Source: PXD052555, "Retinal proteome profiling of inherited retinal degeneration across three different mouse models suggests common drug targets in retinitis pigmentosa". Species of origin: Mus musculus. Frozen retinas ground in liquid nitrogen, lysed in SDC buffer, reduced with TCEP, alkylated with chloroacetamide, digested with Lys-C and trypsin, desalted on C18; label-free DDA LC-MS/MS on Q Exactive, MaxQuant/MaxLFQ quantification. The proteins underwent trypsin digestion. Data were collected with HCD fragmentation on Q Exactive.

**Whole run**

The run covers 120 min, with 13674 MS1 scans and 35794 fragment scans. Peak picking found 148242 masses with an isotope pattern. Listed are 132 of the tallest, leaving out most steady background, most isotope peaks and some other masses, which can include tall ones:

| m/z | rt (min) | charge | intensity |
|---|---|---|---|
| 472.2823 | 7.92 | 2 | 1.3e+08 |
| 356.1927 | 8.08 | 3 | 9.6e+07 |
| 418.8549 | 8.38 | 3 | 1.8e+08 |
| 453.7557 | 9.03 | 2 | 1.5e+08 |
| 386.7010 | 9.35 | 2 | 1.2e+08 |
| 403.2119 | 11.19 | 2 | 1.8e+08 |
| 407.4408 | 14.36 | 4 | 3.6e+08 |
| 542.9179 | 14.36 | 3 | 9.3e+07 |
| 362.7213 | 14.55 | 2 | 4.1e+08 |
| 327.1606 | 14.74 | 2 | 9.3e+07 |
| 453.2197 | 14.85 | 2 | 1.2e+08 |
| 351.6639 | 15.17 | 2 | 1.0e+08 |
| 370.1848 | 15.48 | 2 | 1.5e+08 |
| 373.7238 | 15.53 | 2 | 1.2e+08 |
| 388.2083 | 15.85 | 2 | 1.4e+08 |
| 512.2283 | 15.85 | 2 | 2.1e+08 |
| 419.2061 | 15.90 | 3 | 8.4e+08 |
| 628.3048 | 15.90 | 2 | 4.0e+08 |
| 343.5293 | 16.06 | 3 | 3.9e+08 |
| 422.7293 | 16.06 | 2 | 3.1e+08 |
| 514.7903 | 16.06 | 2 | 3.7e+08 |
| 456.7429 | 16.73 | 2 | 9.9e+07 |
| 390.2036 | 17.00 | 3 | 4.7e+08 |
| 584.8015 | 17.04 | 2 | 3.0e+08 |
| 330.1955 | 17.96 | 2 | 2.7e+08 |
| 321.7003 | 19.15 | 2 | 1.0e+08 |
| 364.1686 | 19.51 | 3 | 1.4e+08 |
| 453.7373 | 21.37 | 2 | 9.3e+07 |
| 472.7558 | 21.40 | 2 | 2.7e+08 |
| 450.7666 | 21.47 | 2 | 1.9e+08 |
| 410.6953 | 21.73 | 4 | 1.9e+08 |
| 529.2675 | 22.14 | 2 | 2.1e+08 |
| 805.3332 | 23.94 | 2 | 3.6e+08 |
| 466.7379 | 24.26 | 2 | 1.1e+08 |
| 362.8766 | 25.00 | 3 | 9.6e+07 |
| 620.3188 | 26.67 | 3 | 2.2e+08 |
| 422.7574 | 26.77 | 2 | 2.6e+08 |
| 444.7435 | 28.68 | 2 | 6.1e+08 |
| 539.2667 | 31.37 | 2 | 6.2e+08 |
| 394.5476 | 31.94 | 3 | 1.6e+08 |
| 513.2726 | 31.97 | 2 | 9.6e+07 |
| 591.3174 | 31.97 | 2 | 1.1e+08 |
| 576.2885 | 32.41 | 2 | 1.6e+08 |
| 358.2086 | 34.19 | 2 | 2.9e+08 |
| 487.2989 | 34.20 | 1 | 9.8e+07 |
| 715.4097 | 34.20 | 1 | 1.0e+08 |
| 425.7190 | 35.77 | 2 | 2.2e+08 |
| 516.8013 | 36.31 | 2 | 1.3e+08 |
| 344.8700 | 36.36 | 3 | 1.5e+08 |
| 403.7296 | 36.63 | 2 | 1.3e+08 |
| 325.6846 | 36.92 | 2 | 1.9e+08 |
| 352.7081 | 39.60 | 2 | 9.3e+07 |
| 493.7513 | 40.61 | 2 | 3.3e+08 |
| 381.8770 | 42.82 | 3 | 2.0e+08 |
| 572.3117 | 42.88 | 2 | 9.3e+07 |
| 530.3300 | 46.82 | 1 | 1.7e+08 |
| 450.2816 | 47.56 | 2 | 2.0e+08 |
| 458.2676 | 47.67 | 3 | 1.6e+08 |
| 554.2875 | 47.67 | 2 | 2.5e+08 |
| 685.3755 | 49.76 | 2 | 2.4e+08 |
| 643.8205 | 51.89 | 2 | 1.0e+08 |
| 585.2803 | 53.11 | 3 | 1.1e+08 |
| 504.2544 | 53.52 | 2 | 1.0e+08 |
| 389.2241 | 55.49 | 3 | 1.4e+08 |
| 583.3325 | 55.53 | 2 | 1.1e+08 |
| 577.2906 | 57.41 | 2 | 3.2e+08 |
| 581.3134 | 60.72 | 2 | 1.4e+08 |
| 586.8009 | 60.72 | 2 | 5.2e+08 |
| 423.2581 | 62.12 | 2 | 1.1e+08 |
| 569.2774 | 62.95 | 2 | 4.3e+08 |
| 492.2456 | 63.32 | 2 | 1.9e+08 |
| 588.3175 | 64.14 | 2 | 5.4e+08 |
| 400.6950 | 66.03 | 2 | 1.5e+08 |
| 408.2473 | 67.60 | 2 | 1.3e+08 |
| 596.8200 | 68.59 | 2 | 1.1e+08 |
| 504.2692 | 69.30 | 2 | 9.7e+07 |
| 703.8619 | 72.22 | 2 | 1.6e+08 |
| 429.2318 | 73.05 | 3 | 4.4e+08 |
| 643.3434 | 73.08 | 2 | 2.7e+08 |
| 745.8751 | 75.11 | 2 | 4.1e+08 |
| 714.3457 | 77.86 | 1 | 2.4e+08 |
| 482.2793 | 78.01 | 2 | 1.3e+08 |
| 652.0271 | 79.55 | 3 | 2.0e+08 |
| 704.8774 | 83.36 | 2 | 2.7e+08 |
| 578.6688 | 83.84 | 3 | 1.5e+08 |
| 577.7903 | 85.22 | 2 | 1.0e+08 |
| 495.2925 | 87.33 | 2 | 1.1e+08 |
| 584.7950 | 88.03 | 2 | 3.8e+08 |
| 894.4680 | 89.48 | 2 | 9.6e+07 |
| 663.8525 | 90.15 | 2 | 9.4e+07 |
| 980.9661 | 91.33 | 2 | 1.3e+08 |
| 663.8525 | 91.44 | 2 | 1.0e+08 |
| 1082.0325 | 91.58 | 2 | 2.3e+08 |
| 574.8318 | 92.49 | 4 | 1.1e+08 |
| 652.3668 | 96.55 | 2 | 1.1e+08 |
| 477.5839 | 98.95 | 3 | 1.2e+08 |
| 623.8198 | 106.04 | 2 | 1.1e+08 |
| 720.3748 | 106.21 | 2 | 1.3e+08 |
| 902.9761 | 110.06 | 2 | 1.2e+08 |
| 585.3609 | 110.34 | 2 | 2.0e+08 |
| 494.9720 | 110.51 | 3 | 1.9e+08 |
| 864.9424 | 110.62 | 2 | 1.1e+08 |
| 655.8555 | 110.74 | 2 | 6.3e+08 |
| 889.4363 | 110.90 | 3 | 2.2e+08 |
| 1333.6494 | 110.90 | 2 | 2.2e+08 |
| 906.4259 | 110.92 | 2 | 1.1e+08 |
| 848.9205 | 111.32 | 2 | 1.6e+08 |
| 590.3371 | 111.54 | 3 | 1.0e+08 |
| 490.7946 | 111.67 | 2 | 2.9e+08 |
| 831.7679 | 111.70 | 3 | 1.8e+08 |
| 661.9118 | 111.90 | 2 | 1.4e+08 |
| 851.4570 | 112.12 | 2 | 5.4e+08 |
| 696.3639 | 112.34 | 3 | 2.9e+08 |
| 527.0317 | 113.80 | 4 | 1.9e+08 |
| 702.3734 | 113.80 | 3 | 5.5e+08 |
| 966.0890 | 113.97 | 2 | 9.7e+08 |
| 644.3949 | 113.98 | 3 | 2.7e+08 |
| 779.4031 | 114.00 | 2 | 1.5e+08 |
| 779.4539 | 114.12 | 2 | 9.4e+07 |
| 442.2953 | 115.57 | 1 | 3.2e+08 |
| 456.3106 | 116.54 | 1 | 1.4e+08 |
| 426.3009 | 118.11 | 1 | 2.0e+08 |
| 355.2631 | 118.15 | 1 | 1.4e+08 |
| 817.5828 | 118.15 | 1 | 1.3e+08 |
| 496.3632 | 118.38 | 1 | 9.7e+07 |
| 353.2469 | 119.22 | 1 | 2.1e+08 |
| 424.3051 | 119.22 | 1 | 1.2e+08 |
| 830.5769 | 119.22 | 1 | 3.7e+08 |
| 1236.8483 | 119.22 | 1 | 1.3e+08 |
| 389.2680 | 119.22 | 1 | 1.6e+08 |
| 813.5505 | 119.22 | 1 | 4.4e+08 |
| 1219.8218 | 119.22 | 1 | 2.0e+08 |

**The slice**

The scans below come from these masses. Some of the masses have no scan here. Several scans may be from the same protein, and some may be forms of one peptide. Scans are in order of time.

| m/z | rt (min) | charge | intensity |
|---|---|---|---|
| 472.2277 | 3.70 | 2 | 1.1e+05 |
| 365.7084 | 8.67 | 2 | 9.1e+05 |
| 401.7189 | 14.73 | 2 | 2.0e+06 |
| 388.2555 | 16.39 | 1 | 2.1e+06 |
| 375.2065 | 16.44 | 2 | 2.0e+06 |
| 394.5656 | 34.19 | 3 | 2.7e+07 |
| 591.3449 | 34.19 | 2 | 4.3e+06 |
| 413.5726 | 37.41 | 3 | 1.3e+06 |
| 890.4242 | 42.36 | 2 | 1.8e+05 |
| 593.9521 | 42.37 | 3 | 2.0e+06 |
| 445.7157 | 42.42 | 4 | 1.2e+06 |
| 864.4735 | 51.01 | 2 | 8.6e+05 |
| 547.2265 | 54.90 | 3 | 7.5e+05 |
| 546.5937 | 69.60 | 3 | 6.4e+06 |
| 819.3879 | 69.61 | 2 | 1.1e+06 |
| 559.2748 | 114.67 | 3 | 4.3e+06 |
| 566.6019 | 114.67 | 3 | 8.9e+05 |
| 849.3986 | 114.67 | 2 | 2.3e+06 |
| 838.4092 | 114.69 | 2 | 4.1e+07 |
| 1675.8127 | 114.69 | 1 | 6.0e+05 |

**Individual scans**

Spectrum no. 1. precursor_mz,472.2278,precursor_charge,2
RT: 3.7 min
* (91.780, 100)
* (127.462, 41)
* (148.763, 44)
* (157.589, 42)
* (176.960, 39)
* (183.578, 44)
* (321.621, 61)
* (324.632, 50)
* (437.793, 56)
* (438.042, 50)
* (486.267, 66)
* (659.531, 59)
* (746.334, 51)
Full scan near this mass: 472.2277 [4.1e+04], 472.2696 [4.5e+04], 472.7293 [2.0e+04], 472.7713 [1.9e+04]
Candidates, best first:
- EEQAPQNK - tentative, 60%
Annotation: y4 at 486.267

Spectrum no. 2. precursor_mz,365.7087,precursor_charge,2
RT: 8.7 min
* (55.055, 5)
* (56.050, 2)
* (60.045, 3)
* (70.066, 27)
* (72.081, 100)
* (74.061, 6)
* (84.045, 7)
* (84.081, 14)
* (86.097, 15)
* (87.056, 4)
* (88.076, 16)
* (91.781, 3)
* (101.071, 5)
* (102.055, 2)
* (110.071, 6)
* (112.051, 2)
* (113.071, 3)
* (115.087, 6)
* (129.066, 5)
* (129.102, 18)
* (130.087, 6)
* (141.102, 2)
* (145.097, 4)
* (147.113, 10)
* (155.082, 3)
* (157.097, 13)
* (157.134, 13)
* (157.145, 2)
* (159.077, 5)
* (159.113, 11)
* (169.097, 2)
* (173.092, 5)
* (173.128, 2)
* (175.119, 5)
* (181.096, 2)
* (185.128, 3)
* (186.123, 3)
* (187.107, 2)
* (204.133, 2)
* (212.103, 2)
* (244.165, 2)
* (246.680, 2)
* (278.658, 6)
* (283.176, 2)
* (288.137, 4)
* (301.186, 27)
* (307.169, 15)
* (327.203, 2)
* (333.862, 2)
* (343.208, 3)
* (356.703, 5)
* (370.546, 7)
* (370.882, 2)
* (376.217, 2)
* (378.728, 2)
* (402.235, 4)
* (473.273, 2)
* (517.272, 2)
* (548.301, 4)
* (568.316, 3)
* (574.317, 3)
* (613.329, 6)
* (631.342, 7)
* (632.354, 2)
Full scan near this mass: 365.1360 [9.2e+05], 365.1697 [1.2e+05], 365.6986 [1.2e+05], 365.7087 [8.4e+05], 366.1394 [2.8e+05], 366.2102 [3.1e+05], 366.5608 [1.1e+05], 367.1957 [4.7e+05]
Candidates, best first:
- VGTATPGK - confident, 99%
Annotation: imm. V at 72.081; imm. P at 70.066; y3 at 301.186; a2 at 129.102; y7-H2O^2+ at 307.169; imm. K-NH3 at 84.081; b2 at 157.097; y1 at 147.113; y7 at 631.342; imm. T at 74.061; y1-NH3 at 130.087; y6-H2O^2+ at 278.658; y7-H2O at 613.329; internal TA at 173.092; internal GT at 159.077; precursor-H2O^2+ at 356.703; y4 at 402.235; internal TA-CO at 145.097; y2-H2O at 186.123; y6 at 574.317; internal PG at 155.082; y2-NH3 at 187.107; y2 at 204.133; y3-H2O at 283.176; y5 at 473.273

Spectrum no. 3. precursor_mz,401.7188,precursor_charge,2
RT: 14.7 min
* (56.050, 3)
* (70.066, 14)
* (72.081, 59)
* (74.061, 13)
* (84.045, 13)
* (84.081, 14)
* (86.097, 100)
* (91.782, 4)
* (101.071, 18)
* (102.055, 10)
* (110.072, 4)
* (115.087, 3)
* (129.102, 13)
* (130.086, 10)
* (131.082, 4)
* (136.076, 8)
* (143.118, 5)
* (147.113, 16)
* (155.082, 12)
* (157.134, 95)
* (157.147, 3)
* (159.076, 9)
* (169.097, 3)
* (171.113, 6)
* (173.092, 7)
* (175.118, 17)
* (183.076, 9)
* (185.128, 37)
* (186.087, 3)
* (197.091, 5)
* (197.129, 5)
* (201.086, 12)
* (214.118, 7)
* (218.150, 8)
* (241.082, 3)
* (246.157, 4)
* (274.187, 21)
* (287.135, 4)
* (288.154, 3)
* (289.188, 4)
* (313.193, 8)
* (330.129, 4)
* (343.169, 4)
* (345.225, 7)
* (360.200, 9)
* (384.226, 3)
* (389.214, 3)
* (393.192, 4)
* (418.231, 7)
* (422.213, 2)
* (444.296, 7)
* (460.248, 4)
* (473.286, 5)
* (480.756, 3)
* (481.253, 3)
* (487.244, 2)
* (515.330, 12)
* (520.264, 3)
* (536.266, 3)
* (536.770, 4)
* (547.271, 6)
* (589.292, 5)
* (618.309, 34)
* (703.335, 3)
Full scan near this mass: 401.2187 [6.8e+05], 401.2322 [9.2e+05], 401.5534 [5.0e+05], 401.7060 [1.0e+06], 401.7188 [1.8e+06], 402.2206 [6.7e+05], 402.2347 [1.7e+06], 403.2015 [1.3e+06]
Candidates, best first:
- ALAEEAAK - confident, 99%
Annotation: imm. L/I at 86.097; a2 at 157.134; b2 at 185.128; y6 at 618.309; y1 at 147.113; imm. K-NH3 at 84.081; y1-H2O at 129.102; imm. E-H2O at 84.045; internal AE at 201.086; y1-NH3 at 130.086; imm. E at 102.055; internal AE-H2O at 183.076; y2 at 218.150; y4 at 418.231; internal AE-CO at 173.092; y5 at 547.271; y3 at 289.188; internal AEE at 330.129

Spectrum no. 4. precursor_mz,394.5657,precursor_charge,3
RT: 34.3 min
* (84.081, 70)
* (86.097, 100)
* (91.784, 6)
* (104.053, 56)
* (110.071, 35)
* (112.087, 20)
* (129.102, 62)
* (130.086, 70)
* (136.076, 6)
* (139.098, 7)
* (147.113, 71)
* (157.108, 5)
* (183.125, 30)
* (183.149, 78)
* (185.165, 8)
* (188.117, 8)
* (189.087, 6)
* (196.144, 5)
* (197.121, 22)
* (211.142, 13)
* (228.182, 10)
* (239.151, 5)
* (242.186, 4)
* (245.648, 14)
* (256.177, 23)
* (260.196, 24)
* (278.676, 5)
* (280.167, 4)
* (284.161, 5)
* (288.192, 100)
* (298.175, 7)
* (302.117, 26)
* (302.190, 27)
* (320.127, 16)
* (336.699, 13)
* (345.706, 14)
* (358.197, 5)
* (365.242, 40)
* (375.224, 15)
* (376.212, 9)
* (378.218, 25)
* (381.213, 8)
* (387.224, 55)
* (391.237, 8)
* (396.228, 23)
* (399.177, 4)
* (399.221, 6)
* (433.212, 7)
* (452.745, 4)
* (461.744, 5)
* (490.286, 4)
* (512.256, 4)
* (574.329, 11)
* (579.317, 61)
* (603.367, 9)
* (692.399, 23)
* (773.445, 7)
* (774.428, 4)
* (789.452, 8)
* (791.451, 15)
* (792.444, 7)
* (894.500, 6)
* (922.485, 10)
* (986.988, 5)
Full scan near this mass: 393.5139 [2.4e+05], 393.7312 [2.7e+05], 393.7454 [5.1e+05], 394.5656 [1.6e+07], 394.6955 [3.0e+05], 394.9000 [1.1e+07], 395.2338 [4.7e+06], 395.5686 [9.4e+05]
Candidates, best first:
- RVHPISTMIK - confident, 99%
Annotation: imm. L/I at 86.097; internal PI-CO at 183.149; y1 at 147.113; imm. K-NH3 at 84.081; y1-NH3 at 130.086; y1-H2O at 129.102; y5 at 579.317; imm. M at 104.053; b7-H2O^2+ at 387.224; a3 at 365.242; imm. H at 110.071; b5^2+ at 302.190; internal STM-H2O at 302.117; y2 at 260.196; b2 at 256.177; b7^2+ at 396.228; y6 at 692.399; b3^2+ at 197.121; imm. R-NH3 at 112.087; internal STM at 320.127; b3-H2O at 375.224; b7 at 791.451; b4^2+ at 245.648; b6^2+ at 345.706; internal PI at 211.142; b6-H2O^2+ at 336.699; b8 at 922.485; a2 at 228.182; b3-NH3 at 376.212; b5 at 603.367; y7 at 789.452; y3 at 391.237; b3-H2O^2+ at 188.117; internal ISTM at 433.212; b7-H2O at 773.445; internal PIS at 298.175; internal ST at 189.087; a8 at 894.500; internal PIST at 399.221; b8^2+ at 461.744; b2-NH3 at 239.151; b8-H2O^2+ at 452.745; y2-H2O at 242.186; b7-NH3 at 774.428; internal PIS-H2O at 280.167; b4 at 490.286

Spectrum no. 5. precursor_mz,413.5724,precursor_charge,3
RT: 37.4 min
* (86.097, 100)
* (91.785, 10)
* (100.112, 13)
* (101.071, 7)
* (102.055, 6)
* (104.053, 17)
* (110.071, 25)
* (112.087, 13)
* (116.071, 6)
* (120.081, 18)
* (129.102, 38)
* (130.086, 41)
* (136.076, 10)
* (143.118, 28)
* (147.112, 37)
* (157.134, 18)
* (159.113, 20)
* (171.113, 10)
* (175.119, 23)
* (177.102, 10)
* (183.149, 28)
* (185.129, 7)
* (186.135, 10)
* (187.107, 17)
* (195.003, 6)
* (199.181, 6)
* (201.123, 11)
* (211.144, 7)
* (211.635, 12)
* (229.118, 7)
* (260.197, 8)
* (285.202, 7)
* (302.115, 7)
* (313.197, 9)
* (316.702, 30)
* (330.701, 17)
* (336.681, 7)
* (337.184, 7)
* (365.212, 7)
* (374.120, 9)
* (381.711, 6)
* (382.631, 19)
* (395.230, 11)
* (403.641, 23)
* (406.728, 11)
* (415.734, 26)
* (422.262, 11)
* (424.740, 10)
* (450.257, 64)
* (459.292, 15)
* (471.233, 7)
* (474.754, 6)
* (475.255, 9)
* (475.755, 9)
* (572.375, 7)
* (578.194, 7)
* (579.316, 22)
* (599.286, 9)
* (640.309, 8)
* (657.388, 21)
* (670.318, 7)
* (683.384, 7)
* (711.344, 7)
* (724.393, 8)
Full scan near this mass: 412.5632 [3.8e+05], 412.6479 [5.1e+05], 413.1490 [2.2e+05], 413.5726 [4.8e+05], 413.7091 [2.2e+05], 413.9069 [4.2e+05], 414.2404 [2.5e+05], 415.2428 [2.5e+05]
Compared with scan 4, the neutral mass is about 57.02 Da heavier. The peaks in common include that scan's y1, y2 and y5. Moved by the same mass, divided by the ion's charge: scan 4's b2 to 313.197, b5^2+ to 330.701, b7^2+ to 424.740.
Candidates, best first:
- (+57.02)-RVHPISTMIK - leaning, 70%
Annotation: imm. L/I at 86.097; b3 at 450.257; y1-NH3 at 130.086; y1-H2O at 129.102; y1 at 147.112; internal PI-CO at 183.149; b7-H2O^2+ at 415.734; imm. H at 110.071; y5 at 579.316; imm. M at 104.053; b5^2+ at 330.701; imm. R-NH3 at 112.087; y7^2+ at 395.230; internal IS at 201.123; a3 at 422.262; a1 at 186.135; b7^2+ at 424.740; y4-NH3 at 475.255; b2 at 313.197; y2 at 260.197; b6-H2O^2+ at 365.212; internal PI at 211.144; a2 at 285.202

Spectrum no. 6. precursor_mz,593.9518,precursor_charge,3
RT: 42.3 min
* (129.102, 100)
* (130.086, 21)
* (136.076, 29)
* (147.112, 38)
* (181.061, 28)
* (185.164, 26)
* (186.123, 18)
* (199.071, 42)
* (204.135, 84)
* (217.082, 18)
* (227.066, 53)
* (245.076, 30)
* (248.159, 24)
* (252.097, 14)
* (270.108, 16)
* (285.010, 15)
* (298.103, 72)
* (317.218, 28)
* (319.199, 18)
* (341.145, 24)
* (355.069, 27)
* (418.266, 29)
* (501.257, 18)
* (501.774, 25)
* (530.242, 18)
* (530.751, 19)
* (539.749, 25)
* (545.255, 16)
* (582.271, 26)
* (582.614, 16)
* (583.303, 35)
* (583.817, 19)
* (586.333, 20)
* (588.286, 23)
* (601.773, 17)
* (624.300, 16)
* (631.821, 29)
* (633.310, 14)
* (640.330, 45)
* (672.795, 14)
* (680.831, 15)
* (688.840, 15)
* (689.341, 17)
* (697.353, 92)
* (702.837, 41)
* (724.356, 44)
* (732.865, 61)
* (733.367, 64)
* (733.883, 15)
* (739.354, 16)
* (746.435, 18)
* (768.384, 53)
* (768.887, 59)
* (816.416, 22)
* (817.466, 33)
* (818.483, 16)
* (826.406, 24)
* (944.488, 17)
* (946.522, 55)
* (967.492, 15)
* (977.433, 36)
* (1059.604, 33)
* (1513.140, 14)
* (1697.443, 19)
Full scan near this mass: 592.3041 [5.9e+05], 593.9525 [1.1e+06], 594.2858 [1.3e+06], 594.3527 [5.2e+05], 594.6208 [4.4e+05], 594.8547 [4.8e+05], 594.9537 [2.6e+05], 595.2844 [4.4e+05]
Candidates, best first:
- EDAANNYARGHYTIGK - confident, 99%
Annotation: y1-H2O at 129.102; y12^2+ at 697.353; y2 at 204.135; b3-H2O at 298.103; y13^2+ 13C at 733.367; y13^2+ at 732.865; y14^2+ 13C at 768.887; b2-H2O at 227.066; y14^2+ at 768.384; y11^2+ at 640.330; y13-NH3^2+ at 724.356; y1 at 147.112; y10^2+ at 583.303; b2 at 245.076; imm. Y at 136.076; y11-NH3^2+ at 631.821; y4 at 418.266; y3 at 317.218; y9^2+ at 501.774; precursor-NH3^3+ at 588.286; y1-NH3 at 130.086; y2-H2O at 186.123; a2 at 217.082; y12-NH3^2+ 13C at 689.341; y12-NH3^2+ at 688.840; b12-H2O^2+ at 672.795
Further peaks fit a co-eluting peptide: KLEAAATALATK, 2+, precursor 594.35. Ions: y2 at 248.159; y3 at 319.199; y8 at 746.435; y10 at 946.522; y11 at 1059.604

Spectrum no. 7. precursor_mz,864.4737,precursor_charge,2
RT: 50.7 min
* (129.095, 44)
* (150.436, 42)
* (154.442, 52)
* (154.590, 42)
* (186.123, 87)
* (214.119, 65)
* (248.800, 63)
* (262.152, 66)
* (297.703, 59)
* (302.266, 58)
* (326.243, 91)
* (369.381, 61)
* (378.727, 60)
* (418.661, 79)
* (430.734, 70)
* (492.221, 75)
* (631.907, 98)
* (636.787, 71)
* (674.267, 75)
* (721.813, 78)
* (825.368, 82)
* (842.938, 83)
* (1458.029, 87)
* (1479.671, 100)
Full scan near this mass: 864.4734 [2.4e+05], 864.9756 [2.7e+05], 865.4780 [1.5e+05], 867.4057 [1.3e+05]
Candidates, best first:
- LVIITAGARQQEGESR - tentative, 60%
Annotation: b3 at 326.243; y2 at 262.152

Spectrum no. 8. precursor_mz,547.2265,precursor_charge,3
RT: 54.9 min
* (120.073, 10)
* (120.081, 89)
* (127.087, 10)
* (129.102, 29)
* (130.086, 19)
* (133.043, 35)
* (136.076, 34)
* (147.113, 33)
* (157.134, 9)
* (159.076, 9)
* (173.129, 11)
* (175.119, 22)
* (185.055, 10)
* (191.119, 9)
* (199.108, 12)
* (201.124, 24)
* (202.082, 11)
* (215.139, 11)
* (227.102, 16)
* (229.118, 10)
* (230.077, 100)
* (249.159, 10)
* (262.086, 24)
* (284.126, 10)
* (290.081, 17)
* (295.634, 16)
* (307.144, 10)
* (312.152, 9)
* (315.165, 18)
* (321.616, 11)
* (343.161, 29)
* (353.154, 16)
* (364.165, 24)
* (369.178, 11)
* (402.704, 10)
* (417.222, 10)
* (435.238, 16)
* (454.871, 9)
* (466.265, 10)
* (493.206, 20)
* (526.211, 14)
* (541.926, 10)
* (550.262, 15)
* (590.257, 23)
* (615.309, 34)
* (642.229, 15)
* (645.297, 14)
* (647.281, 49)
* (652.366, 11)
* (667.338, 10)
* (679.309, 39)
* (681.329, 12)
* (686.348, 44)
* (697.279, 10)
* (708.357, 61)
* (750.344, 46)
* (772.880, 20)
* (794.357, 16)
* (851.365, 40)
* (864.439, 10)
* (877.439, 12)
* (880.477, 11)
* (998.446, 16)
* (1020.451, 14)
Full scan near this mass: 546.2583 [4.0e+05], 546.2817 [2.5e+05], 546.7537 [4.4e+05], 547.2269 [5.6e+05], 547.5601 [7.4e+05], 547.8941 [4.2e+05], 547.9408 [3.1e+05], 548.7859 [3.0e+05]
Candidates, best first:
- C(+57.02)ETNHFGFGPEGC(+57.02)K - confident, 99%
Annotation: imm. F at 120.081; y6 at 647.281; y8 at 851.365; a1 at 133.043; y1 at 147.113; y1-H2O at 129.102; y3 at 364.165; a2 at 262.086; y5 at 590.257; y4 at 493.206; y1-NH3 at 130.086; b2 at 290.081; internal TNH at 353.154; y9 at 998.446; y5^2+ at 295.634; y7 at 794.357; b5 at 642.229; b5^2+ at 321.616; y2 at 307.144; internal GPE at 284.126

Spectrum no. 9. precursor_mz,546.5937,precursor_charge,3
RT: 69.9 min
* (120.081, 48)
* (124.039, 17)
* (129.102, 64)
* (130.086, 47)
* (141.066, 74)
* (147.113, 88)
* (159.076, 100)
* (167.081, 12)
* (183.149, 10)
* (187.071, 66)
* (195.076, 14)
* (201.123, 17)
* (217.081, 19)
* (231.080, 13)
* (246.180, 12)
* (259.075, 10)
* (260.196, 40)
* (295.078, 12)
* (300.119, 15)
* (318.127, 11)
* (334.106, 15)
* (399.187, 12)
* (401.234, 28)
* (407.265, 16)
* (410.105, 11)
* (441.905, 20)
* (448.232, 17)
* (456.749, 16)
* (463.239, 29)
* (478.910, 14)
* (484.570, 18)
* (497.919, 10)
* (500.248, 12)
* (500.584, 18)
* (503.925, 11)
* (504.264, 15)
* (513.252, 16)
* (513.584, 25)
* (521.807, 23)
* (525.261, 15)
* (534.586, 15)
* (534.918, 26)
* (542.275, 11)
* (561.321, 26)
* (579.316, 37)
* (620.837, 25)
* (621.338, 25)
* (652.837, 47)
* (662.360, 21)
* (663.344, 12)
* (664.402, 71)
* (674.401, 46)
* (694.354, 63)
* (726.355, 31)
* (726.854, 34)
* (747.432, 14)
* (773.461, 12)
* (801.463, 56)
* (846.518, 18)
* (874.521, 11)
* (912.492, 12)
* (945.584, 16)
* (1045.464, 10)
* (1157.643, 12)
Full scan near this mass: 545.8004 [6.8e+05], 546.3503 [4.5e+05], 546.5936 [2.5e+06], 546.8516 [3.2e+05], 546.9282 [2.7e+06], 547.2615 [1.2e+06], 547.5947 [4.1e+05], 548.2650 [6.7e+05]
Candidates, best first:
- GEM(+15.99)M(+15.99)DLQHGSLFLK - confident, 99%
Annotation: a2 at 159.076; y1 at 147.113; y6 at 664.402; b2 at 187.071; y1-H2O at 129.102; y12-CH4SO^2+ at 694.354; y7 at 801.463; imm. F at 120.081; y1-NH3 at 130.086; y11^2+ at 652.837; y2 at 260.196; y10^2+ at 579.316; y12^2+ 13C at 726.854; y12^2+ at 726.355; y7^2+ at 401.234; y11-CH4SO^2+ 13C at 621.338; y11-CH4SO^2+ at 620.837; y9^2+ at 521.807; y12^3+ at 484.570; internal SL at 201.123; y8-NH3^2+ at 456.749; y3 at 407.265; precursor-CH4SO^3+ at 525.261; b3 at 334.106; internal M(+15.99)M(+15.99) at 295.078; y8-NH3 at 912.492; internal M(+15.99)M(+15.99)D at 410.105

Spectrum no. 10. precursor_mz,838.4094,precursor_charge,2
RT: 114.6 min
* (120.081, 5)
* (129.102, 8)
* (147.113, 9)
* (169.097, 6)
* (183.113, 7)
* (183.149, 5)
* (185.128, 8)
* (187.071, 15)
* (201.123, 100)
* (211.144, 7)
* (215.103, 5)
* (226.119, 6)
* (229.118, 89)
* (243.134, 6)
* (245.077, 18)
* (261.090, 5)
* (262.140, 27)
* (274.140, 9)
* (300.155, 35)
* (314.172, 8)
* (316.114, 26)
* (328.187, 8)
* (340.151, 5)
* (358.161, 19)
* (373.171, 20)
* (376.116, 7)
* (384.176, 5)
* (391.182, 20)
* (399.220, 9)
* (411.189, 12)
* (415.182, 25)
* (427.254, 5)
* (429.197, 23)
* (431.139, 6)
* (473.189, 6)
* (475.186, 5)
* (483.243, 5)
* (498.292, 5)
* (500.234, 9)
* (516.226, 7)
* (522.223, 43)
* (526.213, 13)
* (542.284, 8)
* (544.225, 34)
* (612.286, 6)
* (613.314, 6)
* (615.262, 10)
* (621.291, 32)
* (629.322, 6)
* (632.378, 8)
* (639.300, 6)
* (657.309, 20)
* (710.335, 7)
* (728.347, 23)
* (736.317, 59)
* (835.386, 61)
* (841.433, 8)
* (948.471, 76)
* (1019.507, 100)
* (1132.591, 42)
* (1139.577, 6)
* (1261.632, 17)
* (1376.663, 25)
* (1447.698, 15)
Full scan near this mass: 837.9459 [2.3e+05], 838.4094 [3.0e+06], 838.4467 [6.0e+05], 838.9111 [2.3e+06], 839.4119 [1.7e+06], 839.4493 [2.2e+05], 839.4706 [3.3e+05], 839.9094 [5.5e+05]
Candidates, best first:
- DLADELALVDVMEDK - confident, 99%
Annotation: a2 at 201.123; y9 at 1019.507; b2 at 229.118; y8 at 948.471; y7 at 835.386; y6 at 736.317; y4 at 522.223; y10 at 1132.591; b3 at 300.155; b5 at 544.225; y5 at 621.291; y2 at 262.140; internal ADE at 316.114; b4 at 415.182; y12 at 1376.663; b7 at 728.347; internal LADE at 429.197; b6 at 657.309; y3-H2O at 373.171; y3 at 391.182; internal DEL at 358.161; internal DE at 245.077; y11 at 1261.632; internal AD at 187.071; y13 at 1447.698; b5-H2O at 526.213; y1 at 147.113; internal LVD at 328.187; y1-H2O at 129.102; internal ELA at 314.172; internal LA at 185.128; b8 at 841.433; a5 at 516.226; internal MED at 376.116; b7-H2O at 710.335; b6-H2O at 639.300; internal EL at 243.134; internal DVME at 475.186; internal VD at 215.103; internal DEL-H2O at 340.151; internal ELAL at 427.254; internal ME at 261.090

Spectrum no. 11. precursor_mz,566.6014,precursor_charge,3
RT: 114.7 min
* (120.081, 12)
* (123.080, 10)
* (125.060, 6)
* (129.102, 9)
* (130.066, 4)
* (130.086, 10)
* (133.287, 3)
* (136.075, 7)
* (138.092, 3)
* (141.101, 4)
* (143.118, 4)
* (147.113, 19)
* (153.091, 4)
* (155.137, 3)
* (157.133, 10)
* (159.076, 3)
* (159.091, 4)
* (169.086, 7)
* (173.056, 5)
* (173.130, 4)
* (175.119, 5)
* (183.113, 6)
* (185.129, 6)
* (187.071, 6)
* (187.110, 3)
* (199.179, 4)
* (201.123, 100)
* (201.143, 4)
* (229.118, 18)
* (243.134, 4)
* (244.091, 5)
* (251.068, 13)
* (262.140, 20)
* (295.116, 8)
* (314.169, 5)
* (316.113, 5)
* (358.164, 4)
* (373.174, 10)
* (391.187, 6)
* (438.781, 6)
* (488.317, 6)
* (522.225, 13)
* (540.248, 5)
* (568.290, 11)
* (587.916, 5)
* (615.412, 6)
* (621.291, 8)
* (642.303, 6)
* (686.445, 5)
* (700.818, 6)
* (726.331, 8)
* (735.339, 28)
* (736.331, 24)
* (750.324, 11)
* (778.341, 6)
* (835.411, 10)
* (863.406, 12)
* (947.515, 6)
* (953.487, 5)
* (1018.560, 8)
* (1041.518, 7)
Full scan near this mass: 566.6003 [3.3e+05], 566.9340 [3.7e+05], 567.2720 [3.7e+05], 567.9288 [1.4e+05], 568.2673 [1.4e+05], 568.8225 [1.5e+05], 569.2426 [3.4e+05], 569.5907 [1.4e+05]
Compared with scan 10, the neutral mass is about 21.98 Da heavier. Recurring here: that scan's b2, y1, y2, y3, y4, y5 and y6. Shifted by that mass: that scan's b7 to 750.324, b8 to 863.406.
Candidates, best first:
- DLADELALVDVMEDK + a sodium ion in place of a proton (+21.982 Da) (site open) - fairly confident, 90%
Annotation: a2 at 201.123; y13^2+ at 735.339; y6 at 736.331; y2 at 262.140; y1 at 147.113; b2 at 229.118; y4 at 522.225; b8 at 863.406; b7 at 750.324; a8 at 835.411; y3-H2O at 373.174; internal LA-CO at 157.133; y1-NH3 at 130.086; y1-H2O at 129.102; y13-H2O^2+ at 726.331; y5 at 621.291; y11^2+ at 642.303; internal LA at 185.129; y3 at 391.187; internal AD at 187.071; internal VDV at 314.169; internal AD-CO at 159.076

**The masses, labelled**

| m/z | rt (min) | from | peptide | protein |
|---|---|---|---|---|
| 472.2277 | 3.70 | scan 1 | EEQAPQNK (uncertain) | Ldha, if the peptide is right |
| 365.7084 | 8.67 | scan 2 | VGTATPGK | Gbe1 |
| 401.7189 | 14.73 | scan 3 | ALAEEAAK | Lamc1 |
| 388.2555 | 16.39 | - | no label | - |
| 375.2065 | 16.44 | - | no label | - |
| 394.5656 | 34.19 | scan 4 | RVHPISTMIK | Ldha |
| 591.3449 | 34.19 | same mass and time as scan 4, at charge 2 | RVHPISTMIK | Ldha |
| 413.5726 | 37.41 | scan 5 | (+57.02)-RVHPISTMIK (uncertain) | Ldha, if the peptide is right |
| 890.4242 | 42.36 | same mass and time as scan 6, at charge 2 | EDAANNYARGHYTIGK | Tuba1a (or a close relative) |
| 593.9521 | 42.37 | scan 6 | EDAANNYARGHYTIGK | Tuba1a (or a close relative) |
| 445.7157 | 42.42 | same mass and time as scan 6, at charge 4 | EDAANNYARGHYTIGK | Tuba1a (or a close relative) |
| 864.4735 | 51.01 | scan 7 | LVIITAGARQQEGESR (uncertain) | Ldha, if the peptide is right |
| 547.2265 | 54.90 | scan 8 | C(+57.02)ETNHFGFGPEGC(+57.02)K | Lamc1 |
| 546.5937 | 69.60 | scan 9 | GEM(+15.99)M(+15.99)DLQHGSLFLK | Ldha |
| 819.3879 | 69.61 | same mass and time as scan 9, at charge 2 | GEM(+15.99)M(+15.99)DLQHGSLFLK | Ldha |
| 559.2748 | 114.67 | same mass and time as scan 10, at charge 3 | DLADELALVDVMEDK | Ldha |
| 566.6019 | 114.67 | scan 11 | DLADELALVDVMEDK, carrying a sodium ion in place of a proton (+21.982 Da) at an undetermined site | Ldha |
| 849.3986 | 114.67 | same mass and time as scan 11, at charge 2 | DLADELALVDVMEDK + a sodium ion in place of a proton (+21.982 Da) (site open) | Ldha |
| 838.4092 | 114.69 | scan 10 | DLADELALVDVMEDK | Ldha |
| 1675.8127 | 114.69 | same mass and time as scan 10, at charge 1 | DLADELALVDVMEDK | Ldha |

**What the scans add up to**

- Scans 3 and 8: 2 peptides of Laminin subunit gamma-1 (Lamc1, P02468). These scans cover residues 966-979 and 1345-1352 of its 1607 residues.
- Scans 4, 9, 10 and 11: 3 peptides of L-lactate dehydrogenase A chain (Ldha, P06151). These scans cover residues 43-57, 60-73 and 269-278 of its 332 residues. Scans 1, 5 and 7 may belong here too.